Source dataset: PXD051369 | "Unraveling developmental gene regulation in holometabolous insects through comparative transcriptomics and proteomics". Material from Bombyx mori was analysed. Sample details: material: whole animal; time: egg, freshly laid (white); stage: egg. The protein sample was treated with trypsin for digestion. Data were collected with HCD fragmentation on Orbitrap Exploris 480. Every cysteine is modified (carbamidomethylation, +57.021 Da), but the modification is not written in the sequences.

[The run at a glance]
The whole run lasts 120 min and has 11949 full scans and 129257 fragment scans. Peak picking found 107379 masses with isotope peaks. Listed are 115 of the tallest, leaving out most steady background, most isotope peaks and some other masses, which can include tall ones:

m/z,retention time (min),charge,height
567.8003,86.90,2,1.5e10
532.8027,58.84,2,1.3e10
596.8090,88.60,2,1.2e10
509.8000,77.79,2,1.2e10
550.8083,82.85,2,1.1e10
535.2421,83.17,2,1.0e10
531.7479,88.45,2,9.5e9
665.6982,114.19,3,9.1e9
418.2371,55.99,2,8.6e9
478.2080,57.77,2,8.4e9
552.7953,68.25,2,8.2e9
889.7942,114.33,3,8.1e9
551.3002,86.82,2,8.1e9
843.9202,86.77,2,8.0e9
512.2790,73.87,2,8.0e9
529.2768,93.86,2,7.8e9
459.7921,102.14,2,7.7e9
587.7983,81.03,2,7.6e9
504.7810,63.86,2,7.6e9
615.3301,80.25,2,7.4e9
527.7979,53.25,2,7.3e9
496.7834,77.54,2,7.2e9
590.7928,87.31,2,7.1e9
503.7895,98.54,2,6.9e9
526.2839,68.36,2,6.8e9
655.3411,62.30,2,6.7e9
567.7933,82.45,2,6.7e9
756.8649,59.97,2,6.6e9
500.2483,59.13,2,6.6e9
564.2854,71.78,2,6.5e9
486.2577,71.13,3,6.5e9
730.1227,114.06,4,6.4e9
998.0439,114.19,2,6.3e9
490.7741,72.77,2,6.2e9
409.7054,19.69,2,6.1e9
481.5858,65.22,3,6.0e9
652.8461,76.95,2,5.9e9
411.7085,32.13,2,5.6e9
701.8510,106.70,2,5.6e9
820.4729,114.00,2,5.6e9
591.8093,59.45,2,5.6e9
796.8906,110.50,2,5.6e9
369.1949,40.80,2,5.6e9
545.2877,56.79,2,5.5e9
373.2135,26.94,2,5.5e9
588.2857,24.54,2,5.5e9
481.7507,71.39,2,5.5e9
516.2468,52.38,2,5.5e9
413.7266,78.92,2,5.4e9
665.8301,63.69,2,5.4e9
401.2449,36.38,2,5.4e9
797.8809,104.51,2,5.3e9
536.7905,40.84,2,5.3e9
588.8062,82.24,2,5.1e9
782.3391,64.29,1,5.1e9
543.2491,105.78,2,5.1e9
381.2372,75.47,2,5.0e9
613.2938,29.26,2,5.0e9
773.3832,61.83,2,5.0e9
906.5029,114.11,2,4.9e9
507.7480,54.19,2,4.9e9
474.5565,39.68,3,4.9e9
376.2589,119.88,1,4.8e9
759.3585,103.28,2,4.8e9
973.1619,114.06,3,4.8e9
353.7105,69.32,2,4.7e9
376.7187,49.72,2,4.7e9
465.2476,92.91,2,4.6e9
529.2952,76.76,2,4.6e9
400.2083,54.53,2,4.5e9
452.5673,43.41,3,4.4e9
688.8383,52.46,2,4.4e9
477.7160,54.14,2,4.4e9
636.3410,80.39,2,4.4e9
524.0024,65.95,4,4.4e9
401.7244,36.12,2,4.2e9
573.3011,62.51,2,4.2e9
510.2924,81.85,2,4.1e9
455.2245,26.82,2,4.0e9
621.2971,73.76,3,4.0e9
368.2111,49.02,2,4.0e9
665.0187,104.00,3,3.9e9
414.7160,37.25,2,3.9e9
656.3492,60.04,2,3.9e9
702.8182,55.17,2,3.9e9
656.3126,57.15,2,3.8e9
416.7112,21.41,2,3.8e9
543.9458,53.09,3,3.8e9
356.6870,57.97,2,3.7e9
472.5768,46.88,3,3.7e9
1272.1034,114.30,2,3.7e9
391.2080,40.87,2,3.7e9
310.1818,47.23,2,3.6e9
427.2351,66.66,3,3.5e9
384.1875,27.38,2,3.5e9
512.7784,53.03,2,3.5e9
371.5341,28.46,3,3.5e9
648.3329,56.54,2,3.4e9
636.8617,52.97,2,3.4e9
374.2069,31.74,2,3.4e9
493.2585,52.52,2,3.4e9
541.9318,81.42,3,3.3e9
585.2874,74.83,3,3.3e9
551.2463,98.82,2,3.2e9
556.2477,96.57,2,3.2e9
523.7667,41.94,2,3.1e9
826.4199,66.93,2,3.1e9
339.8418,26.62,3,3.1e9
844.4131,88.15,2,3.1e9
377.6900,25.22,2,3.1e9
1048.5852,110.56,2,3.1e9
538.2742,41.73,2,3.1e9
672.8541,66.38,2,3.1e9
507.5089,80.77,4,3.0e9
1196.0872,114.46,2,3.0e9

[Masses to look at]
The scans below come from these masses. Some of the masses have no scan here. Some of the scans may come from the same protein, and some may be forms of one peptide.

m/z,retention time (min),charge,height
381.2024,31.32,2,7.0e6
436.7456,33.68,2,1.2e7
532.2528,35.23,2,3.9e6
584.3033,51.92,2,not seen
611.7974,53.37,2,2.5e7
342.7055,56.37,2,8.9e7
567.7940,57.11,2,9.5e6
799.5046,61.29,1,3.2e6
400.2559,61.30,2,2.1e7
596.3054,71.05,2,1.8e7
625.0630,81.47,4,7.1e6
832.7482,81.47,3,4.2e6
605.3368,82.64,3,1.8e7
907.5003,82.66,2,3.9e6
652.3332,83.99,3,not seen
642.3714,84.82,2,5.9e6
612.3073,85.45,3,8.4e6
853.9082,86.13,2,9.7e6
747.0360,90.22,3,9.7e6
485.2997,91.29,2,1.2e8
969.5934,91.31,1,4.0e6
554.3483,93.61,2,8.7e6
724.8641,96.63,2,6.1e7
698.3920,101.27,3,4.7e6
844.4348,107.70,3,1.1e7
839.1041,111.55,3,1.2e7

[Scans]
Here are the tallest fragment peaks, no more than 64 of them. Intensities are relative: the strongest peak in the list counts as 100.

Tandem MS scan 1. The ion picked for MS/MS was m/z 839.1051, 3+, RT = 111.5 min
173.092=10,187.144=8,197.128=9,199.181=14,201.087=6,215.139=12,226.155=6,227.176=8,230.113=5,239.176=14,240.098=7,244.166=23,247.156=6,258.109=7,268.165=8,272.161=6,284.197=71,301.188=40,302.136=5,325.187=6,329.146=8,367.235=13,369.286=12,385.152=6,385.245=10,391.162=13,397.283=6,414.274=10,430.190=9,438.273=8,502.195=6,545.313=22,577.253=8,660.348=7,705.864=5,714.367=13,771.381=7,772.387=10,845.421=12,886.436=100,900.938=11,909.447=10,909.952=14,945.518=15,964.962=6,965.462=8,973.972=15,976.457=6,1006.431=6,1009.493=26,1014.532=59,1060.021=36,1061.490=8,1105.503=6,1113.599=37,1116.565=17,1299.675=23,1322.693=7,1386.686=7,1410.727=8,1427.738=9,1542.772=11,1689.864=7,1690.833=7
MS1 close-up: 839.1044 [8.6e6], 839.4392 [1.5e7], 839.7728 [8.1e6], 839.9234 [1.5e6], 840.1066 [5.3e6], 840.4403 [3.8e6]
Best candidate: LGILTAEQFDQWVKPEDMLGPK (confidence 99%)
Identified fragments: 173.092 = int(TA), 187.144 = int(LT-CO), 197.128 = int(LT-H2O), 199.181 = int(IL-CO), 201.087 = int(AE), 215.139 = int(LT), 226.155 = y2-H2O, 227.176 = int(IL), 230.113 = int(EQ-CO), 240.098 = int(EQ-H2O), 244.166 = y2, 258.109 = int(EQ), 268.165 = int(LGP), 284.197 = b3, 301.188 = y3, 302.136 = int(TAE), 329.146 = int(AEQ), 369.286 = a4, 385.245 = int(GILT), 391.162 = int(QFD), 397.283 = b4, 414.274 = y4, 545.313 = y5, 660.348 = y6, 705.864 = y12-NH3++, 714.367 = y12++, 771.381 = y7-H2O, 845.421 = y14++, 886.436 = y8, 900.938 = y15-NH3++, 909.447 = y15++, 909.952 = y15++ iso1, 964.962 = y16-H2O++, 965.462 = y16-NH3++, 973.972 = y16++, 1009.493 = y17++, 1014.532 = y9, 1060.021 = y18++, 1113.599 = y10, 1116.565 = y19++, 1299.675 = y11, 1410.727 = y12-NH3, 1427.738 = y12, 1542.772 = y13

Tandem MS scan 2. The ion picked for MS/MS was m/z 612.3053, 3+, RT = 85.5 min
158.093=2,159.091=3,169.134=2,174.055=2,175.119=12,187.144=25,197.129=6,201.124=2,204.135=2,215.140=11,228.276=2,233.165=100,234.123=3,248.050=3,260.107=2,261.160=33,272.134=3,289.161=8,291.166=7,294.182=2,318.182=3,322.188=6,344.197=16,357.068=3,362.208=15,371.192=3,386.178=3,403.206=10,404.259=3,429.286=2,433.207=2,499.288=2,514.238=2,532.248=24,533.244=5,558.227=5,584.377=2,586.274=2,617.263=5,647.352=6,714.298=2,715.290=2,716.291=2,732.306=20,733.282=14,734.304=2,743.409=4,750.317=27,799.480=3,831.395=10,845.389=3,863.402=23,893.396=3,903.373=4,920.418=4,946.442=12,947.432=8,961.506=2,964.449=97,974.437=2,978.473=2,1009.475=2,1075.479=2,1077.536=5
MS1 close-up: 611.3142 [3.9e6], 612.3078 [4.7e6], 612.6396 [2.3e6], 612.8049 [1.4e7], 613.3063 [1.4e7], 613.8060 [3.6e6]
Best candidate: KIADAIMQACDDVISGK (confidence 90%)
Identified fragments: 204.135 = y2, 291.166 = y3, 371.192 = int(IADA), 499.288 = b5, 743.409 = b7, 845.389 = y16-NH3++, 893.396 = y8, 946.442 = y9-H2O, 947.432 = y9-NH3, 964.449 = y9, 1075.479 = y10-NH3

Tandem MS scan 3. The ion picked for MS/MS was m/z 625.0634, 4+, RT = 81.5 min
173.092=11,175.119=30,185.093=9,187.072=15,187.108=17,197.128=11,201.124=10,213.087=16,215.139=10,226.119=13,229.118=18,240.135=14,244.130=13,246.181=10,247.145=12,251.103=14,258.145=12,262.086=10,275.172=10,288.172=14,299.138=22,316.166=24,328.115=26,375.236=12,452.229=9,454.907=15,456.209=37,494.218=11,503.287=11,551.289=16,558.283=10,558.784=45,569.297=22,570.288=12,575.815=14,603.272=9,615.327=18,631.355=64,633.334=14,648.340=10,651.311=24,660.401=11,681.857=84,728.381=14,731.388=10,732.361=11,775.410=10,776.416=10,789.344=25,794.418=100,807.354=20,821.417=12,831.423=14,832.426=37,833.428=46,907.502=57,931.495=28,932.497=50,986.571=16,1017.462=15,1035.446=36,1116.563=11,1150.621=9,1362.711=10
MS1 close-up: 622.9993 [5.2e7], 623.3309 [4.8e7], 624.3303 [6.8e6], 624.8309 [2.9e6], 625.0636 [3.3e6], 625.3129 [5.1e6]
Best candidate: EKDTFGELDVPDDKLYGAQTVR at M+1 (confidence 99%)
Identified fragments: 175.119 = y1, 185.093 = int(PD-CO), 187.072 = int(GE), 197.128 = int(VP), 201.124 = int(TV), 213.087 = int(PD), 229.118 = int(LD), 240.135 = b2-H2O, 244.130 = int(KD), 258.145 = b2, 328.115 = int(PDD), 375.236 = y3, 454.907 = y12+++, 456.209 = b4-H2O, 569.297 = int(PDDKL), 575.815 = y10++, 603.272 = b5-H2O, 631.355 = y6, 633.334 = y11++, 681.857 = y12++, 731.388 = y13++, 732.361 = int(PDDKLY), 789.344 = b7-H2O, 794.418 = y7, 807.354 = b7, 907.502 = y8, 1017.462 = b9-H2O, 1150.621 = y10, 1362.711 = y12

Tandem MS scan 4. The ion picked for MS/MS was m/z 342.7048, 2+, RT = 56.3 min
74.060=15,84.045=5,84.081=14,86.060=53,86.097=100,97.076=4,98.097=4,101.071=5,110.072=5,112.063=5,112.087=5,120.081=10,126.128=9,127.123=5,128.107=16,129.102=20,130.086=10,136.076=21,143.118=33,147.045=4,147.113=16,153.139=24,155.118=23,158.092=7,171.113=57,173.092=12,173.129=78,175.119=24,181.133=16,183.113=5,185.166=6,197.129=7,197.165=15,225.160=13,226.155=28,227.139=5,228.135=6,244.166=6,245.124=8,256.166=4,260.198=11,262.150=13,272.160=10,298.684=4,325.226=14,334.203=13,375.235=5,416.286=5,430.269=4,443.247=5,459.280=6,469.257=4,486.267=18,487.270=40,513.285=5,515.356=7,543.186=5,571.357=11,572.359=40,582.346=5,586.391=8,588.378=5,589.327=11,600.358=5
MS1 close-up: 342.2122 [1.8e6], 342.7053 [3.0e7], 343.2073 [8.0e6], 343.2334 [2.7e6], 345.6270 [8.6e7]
Best candidate: no confident match

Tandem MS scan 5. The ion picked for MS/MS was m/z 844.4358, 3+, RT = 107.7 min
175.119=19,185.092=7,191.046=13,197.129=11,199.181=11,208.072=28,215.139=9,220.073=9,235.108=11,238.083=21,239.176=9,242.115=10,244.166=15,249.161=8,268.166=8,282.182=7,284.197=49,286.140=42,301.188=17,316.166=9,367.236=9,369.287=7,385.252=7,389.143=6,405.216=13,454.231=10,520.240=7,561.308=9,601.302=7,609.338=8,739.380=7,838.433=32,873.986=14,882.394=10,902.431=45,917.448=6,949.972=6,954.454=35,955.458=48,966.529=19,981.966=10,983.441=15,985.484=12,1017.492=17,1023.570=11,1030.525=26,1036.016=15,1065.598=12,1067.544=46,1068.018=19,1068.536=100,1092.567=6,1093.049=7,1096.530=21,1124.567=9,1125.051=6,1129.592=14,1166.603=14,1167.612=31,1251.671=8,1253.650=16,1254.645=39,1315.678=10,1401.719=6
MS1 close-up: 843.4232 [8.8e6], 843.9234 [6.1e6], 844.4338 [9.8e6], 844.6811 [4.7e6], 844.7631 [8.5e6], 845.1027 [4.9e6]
Compared with scan 1, this peptide measures about 15.99 Da heavier. The peaks in common include that scan's b3, y2 and y3. Shifted by that mass: that scan's y5 to 561.308, y8 to 902.431, y9 to 1030.525, y10 to 1129.592, y11 to 1315.678.
Best candidate: LGILTAEQFDQWVKPEDM[Oxidation]LGPK (confidence 99%)
Identified fragments: 244.166 = y2, 268.166 = int(LGP), 284.197 = b3, 301.188 = y3, 561.308 = y5, 838.433 = parent-H2O+++, 902.431 = y8, 917.448 = y15++, 949.972 = y16-CH4SO++, 966.529 = y9-CH4SO, 981.966 = y16++, 985.484 = y17-CH4SO++, 1017.492 = y17++, 1030.525 = y9, 1036.016 = y18-CH4SO++, 1065.598 = y10-CH4SO, 1068.018 = y18++, 1129.592 = y10, 1251.671 = y11-CH4SO, 1315.678 = y11

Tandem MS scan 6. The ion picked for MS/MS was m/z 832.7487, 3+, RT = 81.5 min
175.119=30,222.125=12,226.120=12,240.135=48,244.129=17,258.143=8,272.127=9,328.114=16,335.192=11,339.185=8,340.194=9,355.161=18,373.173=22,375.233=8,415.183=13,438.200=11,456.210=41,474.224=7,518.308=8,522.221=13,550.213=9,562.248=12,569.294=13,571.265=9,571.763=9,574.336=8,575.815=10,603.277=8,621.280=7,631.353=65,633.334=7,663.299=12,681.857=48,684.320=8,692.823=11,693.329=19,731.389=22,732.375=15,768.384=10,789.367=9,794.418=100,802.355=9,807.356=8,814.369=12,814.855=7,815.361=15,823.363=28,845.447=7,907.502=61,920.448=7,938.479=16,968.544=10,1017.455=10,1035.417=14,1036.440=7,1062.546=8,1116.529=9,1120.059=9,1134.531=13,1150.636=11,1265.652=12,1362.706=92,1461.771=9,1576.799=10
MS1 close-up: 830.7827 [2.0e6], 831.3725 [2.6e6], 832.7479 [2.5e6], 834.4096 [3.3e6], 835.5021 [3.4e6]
Best candidate: EKDTFGELDVPDDKLYGAQTVR (confidence 99%)
Identified fragments: 175.119 = y1, 240.135 = b2-H2O, 244.129 = int(KD), 258.143 = b2, 328.114 = int(PDD), 355.161 = b3-H2O, 373.173 = b3, 375.233 = y3, 415.183 = int(GELD), 456.210 = b4-H2O, 474.224 = b4, 518.308 = y9++, 569.294 = int(PDDKL), 574.336 = y5, 575.815 = y10++, 603.277 = b5-H2O, 631.353 = y6, 633.334 = y11++, 681.857 = y12++, 731.389 = y13++, 794.418 = y7, 807.356 = b7, 845.447 = y15++, 907.502 = y8, 920.448 = b8, 938.479 = y17++, 1017.455 = b9-H2O, 1062.546 = y19++, 1116.529 = b10-H2O, 1120.059 = y20++, 1134.531 = b10, 1150.636 = y10, 1265.652 = y11, 1362.706 = y12, 1461.771 = y13, 1576.799 = y14

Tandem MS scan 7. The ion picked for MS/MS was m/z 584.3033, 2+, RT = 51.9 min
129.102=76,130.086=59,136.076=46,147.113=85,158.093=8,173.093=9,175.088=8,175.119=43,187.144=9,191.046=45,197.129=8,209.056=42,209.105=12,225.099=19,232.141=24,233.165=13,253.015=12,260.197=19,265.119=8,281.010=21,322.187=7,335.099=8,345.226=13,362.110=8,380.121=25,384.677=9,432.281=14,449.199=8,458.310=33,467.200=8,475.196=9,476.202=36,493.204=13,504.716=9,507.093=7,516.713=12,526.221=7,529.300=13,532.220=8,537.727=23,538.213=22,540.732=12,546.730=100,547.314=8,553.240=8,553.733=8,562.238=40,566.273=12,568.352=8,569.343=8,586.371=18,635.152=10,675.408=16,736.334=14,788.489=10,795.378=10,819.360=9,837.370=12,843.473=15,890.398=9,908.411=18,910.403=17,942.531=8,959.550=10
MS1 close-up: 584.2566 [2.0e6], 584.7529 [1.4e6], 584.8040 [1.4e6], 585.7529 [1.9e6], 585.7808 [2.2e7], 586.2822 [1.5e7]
Best candidate: EGGNLKDTAIK with a sodium ion in place of a proton (+21.982 Da); the site is not settled (confidence 90%)
Identified fragments: 129.102 = y1-H2O, 130.086 = y1-NH3, 147.113 = y1, 191.046 = b2-H2O, 209.056 = b2, 260.197 = y2, 362.110 = b4-H2O, 380.121 = b4, 432.281 = y4, 475.196 = b5-H2O, 493.204 = b5, 529.300 = y5-H2O, 547.314 = y5, 675.408 = y6, 736.334 = b7, 788.489 = y7, 819.360 = b8-H2O, 837.370 = b8, 890.398 = b9-H2O, 908.411 = b9, 942.531 = y9-NH3, 959.550 = y9

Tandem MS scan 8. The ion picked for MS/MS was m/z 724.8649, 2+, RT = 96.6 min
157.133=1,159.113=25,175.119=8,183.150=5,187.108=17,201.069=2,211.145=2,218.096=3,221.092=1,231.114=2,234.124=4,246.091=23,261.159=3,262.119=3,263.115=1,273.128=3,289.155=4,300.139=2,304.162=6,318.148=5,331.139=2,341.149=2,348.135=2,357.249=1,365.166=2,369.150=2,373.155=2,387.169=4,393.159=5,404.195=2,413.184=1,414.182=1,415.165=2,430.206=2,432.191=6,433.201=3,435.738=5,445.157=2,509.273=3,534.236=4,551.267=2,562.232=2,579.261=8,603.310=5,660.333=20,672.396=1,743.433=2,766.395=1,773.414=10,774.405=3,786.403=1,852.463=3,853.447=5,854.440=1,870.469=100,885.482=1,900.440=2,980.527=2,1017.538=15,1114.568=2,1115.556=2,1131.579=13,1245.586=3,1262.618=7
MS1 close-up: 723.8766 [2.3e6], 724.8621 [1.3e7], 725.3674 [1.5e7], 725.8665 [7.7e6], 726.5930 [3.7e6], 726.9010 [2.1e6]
Best candidate: SVMNFPIGGIEER (confidence 99%)
Identified fragments: 159.113 = a2, 175.119 = y1, 183.150 = int(PI-CO), 187.108 = b2, 211.145 = int(PI), 218.096 = int(MN-CO), 231.114 = int(VM), 234.124 = int(NF-CO), 246.091 = int(MN), 262.119 = int(NF), 300.139 = b3-H2O, 304.162 = y2, 318.148 = b3, 393.159 = int(MNF), 404.195 = a4, 414.182 = b4-H2O, 415.165 = b4-NH3, 432.191 = b4, 433.201 = y3, 435.738 = y8++, 509.273 = y9++, 551.267 = a5, 562.232 = b5-NH3, 579.261 = b5, 603.310 = y5, 660.333 = y6, 773.414 = y7, 852.463 = y8-H2O, 853.447 = y8-NH3, 870.469 = y8, 1017.538 = y9, 1131.579 = y10, 1245.586 = y11-NH3, 1262.618 = y11

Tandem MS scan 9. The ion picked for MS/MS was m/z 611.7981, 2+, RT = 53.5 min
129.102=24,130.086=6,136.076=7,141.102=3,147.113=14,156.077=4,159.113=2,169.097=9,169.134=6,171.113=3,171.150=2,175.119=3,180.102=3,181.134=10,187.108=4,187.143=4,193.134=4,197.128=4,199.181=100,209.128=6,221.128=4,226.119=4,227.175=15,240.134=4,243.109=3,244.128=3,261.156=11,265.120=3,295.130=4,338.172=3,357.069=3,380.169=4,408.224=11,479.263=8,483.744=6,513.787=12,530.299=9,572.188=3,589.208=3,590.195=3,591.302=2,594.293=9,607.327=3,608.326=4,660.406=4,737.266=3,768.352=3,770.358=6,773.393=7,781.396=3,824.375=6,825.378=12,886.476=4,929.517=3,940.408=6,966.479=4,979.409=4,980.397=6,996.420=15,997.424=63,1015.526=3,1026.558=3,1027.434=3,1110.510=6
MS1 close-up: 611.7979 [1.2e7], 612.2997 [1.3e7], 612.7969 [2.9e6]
Best candidate: LIGDGCQAFNK (confidence 99%)
Identified fragments: 129.102 = y1-H2O, 130.086 = y1-NH3, 147.113 = y1, 199.181 = a2, 227.175 = b2, 244.128 = y2-NH3, 261.156 = y2, 408.224 = y3, 479.263 = y4, 824.375 = y7, 996.420 = y9

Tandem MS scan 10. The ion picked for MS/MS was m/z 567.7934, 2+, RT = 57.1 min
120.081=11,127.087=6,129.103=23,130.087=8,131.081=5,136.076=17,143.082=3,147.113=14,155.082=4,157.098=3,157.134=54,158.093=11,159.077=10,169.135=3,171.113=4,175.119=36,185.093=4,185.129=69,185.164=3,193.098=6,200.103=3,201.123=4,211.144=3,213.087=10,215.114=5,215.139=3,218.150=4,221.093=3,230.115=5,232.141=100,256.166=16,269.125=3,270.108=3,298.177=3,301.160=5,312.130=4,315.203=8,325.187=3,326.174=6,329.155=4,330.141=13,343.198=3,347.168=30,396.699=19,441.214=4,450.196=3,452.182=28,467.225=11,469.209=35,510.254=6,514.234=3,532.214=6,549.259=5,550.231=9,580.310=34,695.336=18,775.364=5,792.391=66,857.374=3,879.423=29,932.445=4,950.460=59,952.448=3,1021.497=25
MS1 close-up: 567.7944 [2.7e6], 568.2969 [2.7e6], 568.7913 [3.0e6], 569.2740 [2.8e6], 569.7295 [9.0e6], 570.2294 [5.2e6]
Best candidate: LAASPDIYER (confidence 99%)
Identified fragments: 131.081 = int(AS-CO), 136.076 = immonium Y, 143.082 = int(AA), 157.098 = int(SP-CO), 157.134 = a2, 158.093 = y1-NH3, 159.077 = int(AS), 175.119 = y1, 185.093 = int(SP), 185.129 = b2, 213.087 = int(PD), 230.115 = int(AAS), 256.166 = b3, 315.203 = a4, 325.187 = b4-H2O, 326.174 = int(PDI), 343.198 = b4, 396.699 = y6++, 450.196 = y3-NH3, 467.225 = y3, 580.310 = y4, 695.336 = y5, 775.364 = y6-NH3, 792.391 = y6, 879.423 = y7, 932.445 = y8-H2O, 950.460 = y8, 1021.497 = y9

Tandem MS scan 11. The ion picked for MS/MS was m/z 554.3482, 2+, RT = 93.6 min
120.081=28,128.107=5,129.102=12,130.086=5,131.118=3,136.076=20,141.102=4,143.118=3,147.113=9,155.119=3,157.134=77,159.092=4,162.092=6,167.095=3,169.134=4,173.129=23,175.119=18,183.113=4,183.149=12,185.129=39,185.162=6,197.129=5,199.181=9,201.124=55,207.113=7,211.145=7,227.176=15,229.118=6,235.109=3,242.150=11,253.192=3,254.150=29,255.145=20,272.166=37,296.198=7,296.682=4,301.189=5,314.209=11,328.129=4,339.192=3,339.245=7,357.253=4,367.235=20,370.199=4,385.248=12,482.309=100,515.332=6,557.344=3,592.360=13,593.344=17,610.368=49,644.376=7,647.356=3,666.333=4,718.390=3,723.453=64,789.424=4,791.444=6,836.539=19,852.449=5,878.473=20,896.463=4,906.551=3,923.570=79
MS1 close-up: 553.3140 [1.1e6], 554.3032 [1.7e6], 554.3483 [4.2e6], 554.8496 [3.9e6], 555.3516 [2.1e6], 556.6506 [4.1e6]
Best candidate: ALSLLQPIPR (confidence 99%)
Identified fragments: 157.134 = a2, 173.129 = int(LS-CO), 175.119 = y1, 183.113 = int(LS-H2O), 183.149 = int(PI-CO), 185.129 = b2, 199.181 = int(LL-CO), 201.124 = int(LS), 211.145 = int(PI), 227.176 = int(LL), 242.150 = int(LQ), 254.150 = b3-H2O, 255.145 = y2-NH3, 296.198 = int(LSL-H2O), 314.209 = int(LSL), 357.253 = a4, 367.235 = b4-H2O, 385.248 = b4, 482.309 = y4, 593.344 = y5-NH3, 610.368 = y5, 906.551 = y8-NH3, 923.570 = y8

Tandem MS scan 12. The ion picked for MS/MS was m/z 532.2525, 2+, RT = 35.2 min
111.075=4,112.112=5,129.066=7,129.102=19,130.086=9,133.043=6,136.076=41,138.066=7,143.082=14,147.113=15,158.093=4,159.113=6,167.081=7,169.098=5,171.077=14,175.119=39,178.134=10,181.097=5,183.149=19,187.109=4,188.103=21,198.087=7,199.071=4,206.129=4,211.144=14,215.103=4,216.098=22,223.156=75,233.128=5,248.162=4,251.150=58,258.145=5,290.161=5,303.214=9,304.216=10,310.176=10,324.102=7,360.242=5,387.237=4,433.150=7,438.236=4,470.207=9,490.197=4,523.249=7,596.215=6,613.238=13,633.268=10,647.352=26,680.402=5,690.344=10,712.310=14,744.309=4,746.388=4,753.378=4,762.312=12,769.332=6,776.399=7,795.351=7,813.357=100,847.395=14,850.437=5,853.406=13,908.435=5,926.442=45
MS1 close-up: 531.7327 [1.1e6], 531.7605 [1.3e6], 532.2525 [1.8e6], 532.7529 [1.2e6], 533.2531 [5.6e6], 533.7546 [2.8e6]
Best candidate: HLTVYCDR (confidence 99%)
Identified fragments: 133.043 = immonium C(cam), 136.076 = immonium Y, 158.093 = y1-NH3, 175.119 = y1, 223.156 = a2, 251.150 = b2, 324.102 = int(YC), 433.150 = y3-NH3, 523.249 = parent-H2O++, 596.215 = y4-NH3, 613.238 = y4, 712.310 = y5, 795.351 = y6-H2O, 813.357 = y6, 908.435 = y7-H2O, 926.442 = y7

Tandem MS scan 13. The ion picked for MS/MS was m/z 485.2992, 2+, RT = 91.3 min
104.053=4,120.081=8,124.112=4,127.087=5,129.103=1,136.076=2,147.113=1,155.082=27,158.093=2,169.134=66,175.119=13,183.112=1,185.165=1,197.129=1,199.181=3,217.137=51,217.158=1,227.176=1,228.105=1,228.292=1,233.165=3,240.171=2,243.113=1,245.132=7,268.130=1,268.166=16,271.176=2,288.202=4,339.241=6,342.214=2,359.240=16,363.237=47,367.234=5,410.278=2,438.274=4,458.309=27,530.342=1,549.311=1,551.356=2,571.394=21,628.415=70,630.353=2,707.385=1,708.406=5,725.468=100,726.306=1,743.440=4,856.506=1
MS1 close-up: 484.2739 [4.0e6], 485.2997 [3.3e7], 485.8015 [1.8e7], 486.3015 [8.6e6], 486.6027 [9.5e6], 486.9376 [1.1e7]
Best candidate: LMPGLVALR (confidence 99%)
Identified fragments: 104.053 = immonium M, 127.087 = int(PG-CO), 155.082 = int(PG), 158.093 = y1-NH3, 175.119 = y1, 217.137 = a2, 245.132 = b2, 268.166 = int(PGL), 271.176 = y2-NH3, 288.202 = y2, 342.214 = y3-NH3, 359.240 = y3, 363.237 = y7++, 367.234 = int(PGLV), 438.274 = int(PGLVA), 458.309 = y4, 551.356 = int(PGLVAL), 571.394 = y5, 628.415 = y6, 725.468 = y7, 856.506 = y8

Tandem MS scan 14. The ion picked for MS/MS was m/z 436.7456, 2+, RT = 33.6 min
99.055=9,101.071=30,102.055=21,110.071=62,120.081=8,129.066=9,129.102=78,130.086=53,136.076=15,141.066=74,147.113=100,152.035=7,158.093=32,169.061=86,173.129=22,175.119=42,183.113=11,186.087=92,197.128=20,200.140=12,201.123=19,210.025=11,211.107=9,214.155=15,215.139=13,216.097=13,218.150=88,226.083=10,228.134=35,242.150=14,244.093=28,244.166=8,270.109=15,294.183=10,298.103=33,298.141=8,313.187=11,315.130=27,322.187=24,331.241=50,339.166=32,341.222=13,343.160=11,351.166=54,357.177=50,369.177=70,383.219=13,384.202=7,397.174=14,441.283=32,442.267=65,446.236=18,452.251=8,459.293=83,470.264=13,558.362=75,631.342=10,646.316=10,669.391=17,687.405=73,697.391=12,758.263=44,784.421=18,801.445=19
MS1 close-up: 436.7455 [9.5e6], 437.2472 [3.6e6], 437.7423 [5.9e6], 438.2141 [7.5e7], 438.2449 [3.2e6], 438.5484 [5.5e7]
Best candidate: ANEVQIAK (confidence 99%)
Identified fragments: 101.071 = immonium Q, 102.055 = immonium E, 129.102 = y1-H2O, 130.086 = y1-NH3, 147.113 = y1, 158.093 = a2, 169.061 = b2-NH3, 186.087 = b2, 200.140 = y2-H2O, 201.123 = y2-NH3, 214.155 = int(QI-CO), 216.097 = int(NE-CO), 218.150 = y2, 226.083 = int(NE-H2O), 228.134 = int(VQ), 242.150 = int(QI), 244.093 = int(NE), 298.103 = b3-NH3, 313.187 = int(QIA), 315.130 = b3, 339.166 = int(EVQ-H2O), 341.222 = int(VQI), 343.160 = int(NEV), 357.177 = int(EVQ), 397.174 = b4-NH3, 441.283 = y4-H2O, 442.267 = y4-NH3, 459.293 = y4, 470.264 = int(EVQI), 558.362 = y5, 669.391 = y6-H2O, 687.405 = y6, 784.421 = y7-NH3, 801.445 = y7

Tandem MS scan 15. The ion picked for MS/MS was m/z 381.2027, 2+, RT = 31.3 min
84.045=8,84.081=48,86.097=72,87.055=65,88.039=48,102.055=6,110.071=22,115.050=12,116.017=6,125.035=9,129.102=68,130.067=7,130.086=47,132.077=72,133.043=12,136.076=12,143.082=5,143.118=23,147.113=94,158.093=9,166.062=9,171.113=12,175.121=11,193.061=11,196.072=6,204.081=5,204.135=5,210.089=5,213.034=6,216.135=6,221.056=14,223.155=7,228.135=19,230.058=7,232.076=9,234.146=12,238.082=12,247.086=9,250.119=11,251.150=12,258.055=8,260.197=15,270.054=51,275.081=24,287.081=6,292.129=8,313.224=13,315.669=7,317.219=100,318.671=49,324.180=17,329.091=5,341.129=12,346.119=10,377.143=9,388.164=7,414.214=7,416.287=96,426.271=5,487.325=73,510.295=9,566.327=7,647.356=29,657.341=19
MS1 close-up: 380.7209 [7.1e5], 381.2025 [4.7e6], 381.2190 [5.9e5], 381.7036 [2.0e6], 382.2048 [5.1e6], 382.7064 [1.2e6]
Best candidate: NCAVGIK (confidence 99%)
Identified fragments: 84.081 = immonium K-NH3, 86.097 = immonium L/I, 87.055 = a1, 129.102 = y1-H2O, 130.086 = y1-NH3, 133.043 = immonium C(cam), 143.118 = int(AV-CO), 147.113 = y1, 171.113 = int(AV), 204.081 = int(CA-CO), 228.135 = int(AVG), 232.076 = int(CA), 247.086 = a2, 258.055 = b2-NH3, 260.197 = y2, 275.081 = b2, 315.669 = y6-NH3++, 317.219 = y3, 324.180 = y6++, 329.091 = b3-NH3, 346.119 = b3, 388.164 = int(CAVG), 416.287 = y4, 487.325 = y5, 647.356 = y6

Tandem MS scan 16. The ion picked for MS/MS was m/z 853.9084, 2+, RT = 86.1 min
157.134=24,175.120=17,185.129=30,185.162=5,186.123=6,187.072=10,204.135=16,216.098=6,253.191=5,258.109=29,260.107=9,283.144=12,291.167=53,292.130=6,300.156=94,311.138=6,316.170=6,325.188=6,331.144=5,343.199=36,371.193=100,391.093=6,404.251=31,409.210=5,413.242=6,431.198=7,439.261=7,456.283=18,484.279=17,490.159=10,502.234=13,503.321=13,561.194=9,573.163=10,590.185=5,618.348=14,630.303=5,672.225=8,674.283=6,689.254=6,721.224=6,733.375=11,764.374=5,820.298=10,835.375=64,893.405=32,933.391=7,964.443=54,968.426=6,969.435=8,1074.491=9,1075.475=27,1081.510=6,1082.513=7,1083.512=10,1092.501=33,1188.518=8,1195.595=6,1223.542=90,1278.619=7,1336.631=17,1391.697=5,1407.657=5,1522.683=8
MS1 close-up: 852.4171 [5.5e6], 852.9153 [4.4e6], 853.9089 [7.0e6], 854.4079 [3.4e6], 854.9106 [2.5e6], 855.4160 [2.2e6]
Compared with scan 2, the neutral mass is about 128.09 Da lighter. Recurring here: that scan's y2, y3, y8 and y9. Moved by the same mass: scan 2's b5 to 371.193 (b4 here).
Best candidate: IADAIMQACDDVISGK (confidence 99%)
Identified fragments: 157.134 = a2, 185.129 = b2, 186.123 = y2-H2O, 187.072 = int(AD), 204.135 = y2, 258.109 = int(ADA), 260.107 = int(MQ), 291.167 = y3, 300.156 = b3, 316.170 = int(AIM), 331.144 = int(MQA), 343.199 = a4, 371.193 = b4, 391.093 = int(CDD), 404.251 = y4, 431.198 = int(DAIM), 456.283 = a5, 484.279 = b5, 490.159 = int(CDDV), 503.321 = y5, 618.348 = y6, 733.375 = y7, 893.405 = y8, 964.443 = y9, 1074.491 = y10-H2O, 1075.475 = y10-NH3, 1092.501 = y10, 1223.542 = y11, 1336.631 = y12, 1407.657 = y13, 1522.683 = y14

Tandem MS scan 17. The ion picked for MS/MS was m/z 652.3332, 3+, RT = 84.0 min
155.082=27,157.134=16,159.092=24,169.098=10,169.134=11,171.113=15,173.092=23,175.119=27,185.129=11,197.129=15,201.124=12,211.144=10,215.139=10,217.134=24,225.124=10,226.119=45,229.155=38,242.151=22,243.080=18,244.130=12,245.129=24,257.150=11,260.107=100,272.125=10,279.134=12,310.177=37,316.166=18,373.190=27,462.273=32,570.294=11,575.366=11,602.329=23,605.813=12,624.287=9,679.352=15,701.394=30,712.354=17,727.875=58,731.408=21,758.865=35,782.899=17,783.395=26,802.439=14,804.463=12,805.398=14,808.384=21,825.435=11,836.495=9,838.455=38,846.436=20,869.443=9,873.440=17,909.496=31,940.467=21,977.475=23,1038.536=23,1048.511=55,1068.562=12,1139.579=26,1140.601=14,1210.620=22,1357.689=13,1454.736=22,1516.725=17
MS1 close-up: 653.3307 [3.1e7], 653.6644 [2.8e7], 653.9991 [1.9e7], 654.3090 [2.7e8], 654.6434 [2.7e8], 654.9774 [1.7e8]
Best candidate: MQLQPFATEAHVNEALR (confidence 99%)
Identified fragments: 175.119 = y1, 243.080 = b2-NH3, 260.107 = b2, 316.166 = int(PFA), 373.190 = b3, 570.294 = y10++, 602.329 = y5, 605.813 = y11++, 679.352 = y12++, 701.394 = y6, 727.875 = y13++, 782.899 = y14-H2O++, 783.395 = y14-NH3++, 838.455 = y7, 909.496 = y8, 1038.536 = y9, 1139.579 = y10, 1210.620 = y11, 1357.689 = y12, 1454.736 = y13

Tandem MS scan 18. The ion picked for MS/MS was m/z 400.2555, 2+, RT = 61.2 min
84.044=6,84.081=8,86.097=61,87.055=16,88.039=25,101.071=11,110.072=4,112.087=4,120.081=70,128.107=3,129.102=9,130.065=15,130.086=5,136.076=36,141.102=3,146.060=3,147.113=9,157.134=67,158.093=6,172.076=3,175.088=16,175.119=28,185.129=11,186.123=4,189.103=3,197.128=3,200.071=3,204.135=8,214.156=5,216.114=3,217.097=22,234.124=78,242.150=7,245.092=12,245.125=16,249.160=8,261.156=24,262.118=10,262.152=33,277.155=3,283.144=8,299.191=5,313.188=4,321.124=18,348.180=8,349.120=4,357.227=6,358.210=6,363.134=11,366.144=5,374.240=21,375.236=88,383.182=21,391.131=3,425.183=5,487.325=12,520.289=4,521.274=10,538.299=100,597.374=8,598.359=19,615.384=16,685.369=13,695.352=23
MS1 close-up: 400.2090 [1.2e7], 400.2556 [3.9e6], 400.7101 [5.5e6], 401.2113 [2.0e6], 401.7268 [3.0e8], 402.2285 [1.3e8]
Best candidate: AIQILGGK (confidence 99%)
Identified fragments: 84.044 = immonium Q-NH3, 84.081 = immonium K-NH3, 86.097 = immonium L/I, 101.071 = immonium Q, 129.102 = y1-H2O, 130.086 = y1-NH3, 147.113 = y1, 157.134 = a2, 185.129 = b2, 186.123 = y2-H2O, 204.135 = y2, 261.156 = y3, 313.188 = b3, 374.240 = y4, 487.325 = y5, 598.359 = y6-NH3, 615.384 = y6

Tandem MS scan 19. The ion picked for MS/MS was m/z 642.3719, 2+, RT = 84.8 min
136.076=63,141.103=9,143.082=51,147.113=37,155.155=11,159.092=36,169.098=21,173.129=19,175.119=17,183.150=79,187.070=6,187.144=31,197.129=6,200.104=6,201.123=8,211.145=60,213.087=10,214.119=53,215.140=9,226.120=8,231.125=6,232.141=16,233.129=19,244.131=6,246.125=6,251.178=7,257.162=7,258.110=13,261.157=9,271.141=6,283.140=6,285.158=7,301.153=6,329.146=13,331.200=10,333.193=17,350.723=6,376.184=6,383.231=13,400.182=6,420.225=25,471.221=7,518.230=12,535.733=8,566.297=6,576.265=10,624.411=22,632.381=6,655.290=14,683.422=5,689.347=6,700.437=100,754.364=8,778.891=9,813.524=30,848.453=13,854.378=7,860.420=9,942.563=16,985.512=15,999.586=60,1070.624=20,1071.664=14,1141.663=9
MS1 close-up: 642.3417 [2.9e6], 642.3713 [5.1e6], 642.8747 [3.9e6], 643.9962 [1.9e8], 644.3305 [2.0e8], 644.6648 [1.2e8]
Best candidate: AAAAGELPLTTLR (confidence 99%)
Identified fragments: 143.082 = b2, 175.119 = y1, 200.104 = int(AAG), 214.119 = b3, 257.162 = a4, 258.110 = int(AGE), 271.141 = int(AAAG), 285.158 = b4, 329.146 = int(AAGE), 350.723 = y6++, 471.221 = b6, 566.297 = b7-H2O, 700.437 = y6, 813.524 = y7, 942.563 = y8, 999.586 = y9, 1070.624 = y10, 1141.663 = y11
Another precursor seems to contribute: SIYKPILEYQLAEDGGK, charge 3, m/z 642.01; its peaks: 147.113 = y1, 201.123 = b2, 261.157 = y3, 376.184 = y4, 576.265 = y6, 689.347 = y7

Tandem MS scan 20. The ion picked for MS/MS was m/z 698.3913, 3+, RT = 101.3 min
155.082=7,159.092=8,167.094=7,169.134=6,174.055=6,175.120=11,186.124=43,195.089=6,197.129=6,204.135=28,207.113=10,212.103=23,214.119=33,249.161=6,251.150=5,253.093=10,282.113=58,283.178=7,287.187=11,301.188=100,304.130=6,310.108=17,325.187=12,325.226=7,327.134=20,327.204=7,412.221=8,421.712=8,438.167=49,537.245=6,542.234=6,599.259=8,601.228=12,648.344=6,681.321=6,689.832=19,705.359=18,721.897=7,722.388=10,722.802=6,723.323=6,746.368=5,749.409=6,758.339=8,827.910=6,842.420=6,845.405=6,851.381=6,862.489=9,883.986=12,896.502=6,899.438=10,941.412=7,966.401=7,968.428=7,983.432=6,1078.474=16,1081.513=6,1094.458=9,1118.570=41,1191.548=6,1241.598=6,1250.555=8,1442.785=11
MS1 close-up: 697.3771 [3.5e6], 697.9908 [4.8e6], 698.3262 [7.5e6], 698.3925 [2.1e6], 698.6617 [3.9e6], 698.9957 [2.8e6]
Best candidate: NVIPNLPVKPGLEGYVMPR (confidence 90%)
Identified fragments: 175.120 = y1, 186.124 = a2, 214.119 = b2, 327.204 = b3, 721.897 = y13++, 883.986 = y16++, 1118.570 = y10, 1442.785 = y13

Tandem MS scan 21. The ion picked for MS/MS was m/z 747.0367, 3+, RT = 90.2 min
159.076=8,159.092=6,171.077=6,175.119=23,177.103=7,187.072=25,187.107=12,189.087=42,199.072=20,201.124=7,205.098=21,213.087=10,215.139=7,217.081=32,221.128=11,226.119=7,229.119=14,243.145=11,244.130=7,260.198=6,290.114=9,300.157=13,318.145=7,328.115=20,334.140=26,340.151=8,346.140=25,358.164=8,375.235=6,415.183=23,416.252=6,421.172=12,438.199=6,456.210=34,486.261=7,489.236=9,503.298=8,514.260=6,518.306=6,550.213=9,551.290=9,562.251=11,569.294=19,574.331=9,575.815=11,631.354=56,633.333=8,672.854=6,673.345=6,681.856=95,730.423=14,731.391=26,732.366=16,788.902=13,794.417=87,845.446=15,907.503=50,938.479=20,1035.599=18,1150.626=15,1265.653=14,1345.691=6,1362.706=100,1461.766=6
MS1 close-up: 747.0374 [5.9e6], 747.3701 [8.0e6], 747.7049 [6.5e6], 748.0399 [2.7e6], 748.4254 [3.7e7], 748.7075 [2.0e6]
Against scan 6, this peptide measures about 257.14 Da lighter. The peaks in common include that scan's y11, y11++, y12, y12++, y13, y13++, y15++ and y17++. Shifted by that mass: scan 6's b4 to 217.081 (b2 here), b7 to 550.213 (b5 here).
Best candidate: DTFGELDVPDDKLYGAQTVR (confidence 99%)
Identified fragments: 159.076 = int(GE-CO), 175.119 = y1, 177.103 = int(FG-CO), 187.072 = int(GE), 189.087 = a2, 199.072 = b2-H2O, 201.124 = int(TV), 205.098 = int(FG), 213.087 = int(PD), 217.081 = b2, 229.119 = int(LD), 243.145 = y4-H2O++, 244.130 = int(DK), 300.157 = int(GEL), 328.115 = int(PDD), 334.140 = int(FGE), 340.151 = int(ELD-H2O), 346.140 = b3-H2O, 358.164 = int(ELD), 375.235 = y3, 415.183 = int(GELD), 421.172 = b4, 456.210 = int(PDDK), 503.298 = y4, 518.306 = y9++, 550.213 = b5, 569.294 = int(PDDKL), 574.331 = y5, 575.815 = y10++, 631.354 = y6, 633.333 = y11++, 672.854 = y12-H2O++, 673.345 = y12-NH3++, 681.856 = y12++, 731.391 = y13++, 788.902 = y14++, 794.417 = y7, 845.446 = y15++, 907.503 = y8, 938.479 = y17++, 1035.599 = y9, 1150.626 = y10, 1265.653 = y11, 1362.706 = y12, 1461.766 = y13

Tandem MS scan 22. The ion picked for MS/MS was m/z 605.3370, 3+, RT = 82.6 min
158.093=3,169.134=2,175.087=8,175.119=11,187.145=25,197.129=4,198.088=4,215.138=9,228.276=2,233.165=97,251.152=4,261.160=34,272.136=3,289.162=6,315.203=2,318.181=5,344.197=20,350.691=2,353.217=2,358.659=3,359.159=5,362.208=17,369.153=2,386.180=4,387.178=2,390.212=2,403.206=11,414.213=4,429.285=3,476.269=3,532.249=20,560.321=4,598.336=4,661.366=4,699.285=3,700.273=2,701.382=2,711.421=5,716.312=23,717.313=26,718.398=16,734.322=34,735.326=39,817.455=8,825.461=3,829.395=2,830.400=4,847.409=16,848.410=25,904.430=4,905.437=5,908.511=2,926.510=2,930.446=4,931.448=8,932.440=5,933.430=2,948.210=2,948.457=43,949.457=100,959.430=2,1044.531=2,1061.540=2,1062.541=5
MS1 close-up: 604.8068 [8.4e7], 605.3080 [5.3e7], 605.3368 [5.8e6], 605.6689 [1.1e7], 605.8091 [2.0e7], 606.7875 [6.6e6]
Best candidate: LHYLALGGTAVGTGLNTR (confidence 90%)
Identified fragments: 158.093 = y1-NH3, 175.119 = y1, 251.152 = b2, 350.691 = y7-H2O++, 390.212 = y3, 414.213 = b3, 560.321 = y5, 598.336 = b5, 661.366 = y6, 711.421 = b6, 718.398 = y7, 817.455 = y8, 825.461 = b8, 908.511 = b9-H2O, 926.510 = b9

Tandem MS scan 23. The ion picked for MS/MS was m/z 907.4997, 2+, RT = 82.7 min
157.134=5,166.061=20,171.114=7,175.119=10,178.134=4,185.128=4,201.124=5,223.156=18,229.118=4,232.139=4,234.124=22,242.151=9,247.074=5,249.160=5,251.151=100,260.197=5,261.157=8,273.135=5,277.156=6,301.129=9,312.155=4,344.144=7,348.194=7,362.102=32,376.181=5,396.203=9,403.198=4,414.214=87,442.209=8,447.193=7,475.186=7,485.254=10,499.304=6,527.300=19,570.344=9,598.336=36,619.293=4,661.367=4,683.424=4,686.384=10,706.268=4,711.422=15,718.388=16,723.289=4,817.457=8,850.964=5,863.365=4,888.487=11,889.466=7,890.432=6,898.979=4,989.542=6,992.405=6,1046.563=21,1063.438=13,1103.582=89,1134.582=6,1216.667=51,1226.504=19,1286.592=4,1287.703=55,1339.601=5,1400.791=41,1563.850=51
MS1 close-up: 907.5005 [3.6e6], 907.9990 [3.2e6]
The same neutral mass as scan 22, at another charge and at about the same time. The peaks in common include scan 22's b2, b3, b5, b6, y1, y6, y7 and y8.
Best candidate: LHYLALGGTAVGTGLNTR (confidence 99%)
Identified fragments: 157.134 = int(LA-CO), 171.114 = int(LG), 175.119 = y1, 185.128 = int(LA), 223.156 = a2, 242.151 = int(ALG), 249.160 = int(YL-CO), 251.151 = b2, 273.135 = int(HY-CO), 277.156 = int(YL), 301.129 = int(HY), 348.194 = int(YLA), 396.203 = b3-H2O, 414.214 = b3, 485.254 = int(HYLA), 499.304 = a4, 527.300 = b4, 570.344 = a5, 598.336 = b5, 661.367 = y6, 683.424 = a6, 711.422 = b6, 718.388 = y7, 817.457 = y8, 850.964 = y17++, 888.487 = y9, 989.542 = y10, 1046.563 = y11, 1103.582 = y12, 1216.667 = y13, 1287.703 = y14, 1400.791 = y15, 1563.850 = y16

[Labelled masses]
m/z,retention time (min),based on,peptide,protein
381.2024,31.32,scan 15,NCAVGIK,fumarate hydratase (A0A8R2M2L1)
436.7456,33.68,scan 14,ANEVQIAK,fumarate hydratase (A0A8R2M2L1)
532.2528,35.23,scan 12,HLTVYCDR,DNA replication licensing factor MCM5 (A0A8R2DJY0)
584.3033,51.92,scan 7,"EGGNLKDTAIK, carrying a sodium ion in place of a proton (+21.982 Da) at an undetermined site",fumarate hydratase (A0A8R2M2L1)
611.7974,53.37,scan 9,LIGDGCQAFNK,fumarate hydratase (A0A8R2M2L1)
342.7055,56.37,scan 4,no label,-
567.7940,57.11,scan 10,LAASPDIYER,DNA replication licensing factor MCM5 (A0A8R2DJY0)
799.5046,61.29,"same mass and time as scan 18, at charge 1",AIQILGGK,fumarate hydratase (A0A8R2M2L1)
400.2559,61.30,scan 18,AIQILGGK,fumarate hydratase (A0A8R2M2L1)
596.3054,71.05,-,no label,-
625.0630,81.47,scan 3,EKDTFGELDVPDDKLYGAQTVR at M+1,fumarate hydratase (A0A8R2M2L1)
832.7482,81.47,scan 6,EKDTFGELDVPDDKLYGAQTVR,fumarate hydratase (A0A8R2M2L1)
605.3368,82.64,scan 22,LHYLALGGTAVGTGLNTR,fumarate hydratase (A0A8R2M2L1)
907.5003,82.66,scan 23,LHYLALGGTAVGTGLNTR,fumarate hydratase (A0A8R2M2L1)
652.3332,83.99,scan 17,MQLQPFATEAHVNEALR,DNA replication licensing factor MCM5 (A0A8R2DJY0)
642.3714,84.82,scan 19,AAAAGELPLTTLR,DNA replication licensing factor MCM5 (A0A8R2DJY0)
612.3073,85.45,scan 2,KIADAIMQACDDVISGK,fumarate hydratase (A0A8R2M2L1)
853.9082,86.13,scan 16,IADAIMQACDDVISGK,fumarate hydratase (A0A8R2M2L1)
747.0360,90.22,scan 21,DTFGELDVPDDKLYGAQTVR,fumarate hydratase (A0A8R2M2L1)
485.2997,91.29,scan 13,LMPGLVALR,fumarate hydratase (A0A8R2M2L1)
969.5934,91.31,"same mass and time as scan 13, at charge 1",LMPGLVALR,fumarate hydratase (A0A8R2M2L1)
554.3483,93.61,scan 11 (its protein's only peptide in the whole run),ALSLLQPIPR,Uncharacterized protein (A0A8R2R3I8) (rests on one peptide)
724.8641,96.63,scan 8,SVMNFPIGGIEER,fumarate hydratase (A0A8R2M2L1)
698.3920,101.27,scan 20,NVIPNLPVKPGLEGYVMPR,DNA replication licensing factor MCM5 (A0A8R2DJY0)
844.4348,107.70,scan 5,LGILTAEQFDQWVKPEDM[Oxidation]LGPK,fumarate hydratase (A0A8R2M2L1)
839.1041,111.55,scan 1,LGILTAEQFDQWVKPEDMLGPK,fumarate hydratase (A0A8R2M2L1)

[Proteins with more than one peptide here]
- Scans 1, 2, 3, 5, 6, 7, 8, 9, 13, 14, 15, 16, 18, 21, 22 and 23: 13 peptides of fumarate hydratase (A0A8R2M2L1). These scans cover residues 19-53, 81-97, 129-136, 175-183, 237-254, 390-415 and 446-478 of its 478 residues.
- Scans 10, 12, 17, 19 and 20: 5 peptides of DNA replication licensing factor MCM5 (A0A8R2DJY0). These scans cover residues 173-191, 240-247, 319-328, 543-555 and 621-637 of its 729 residues.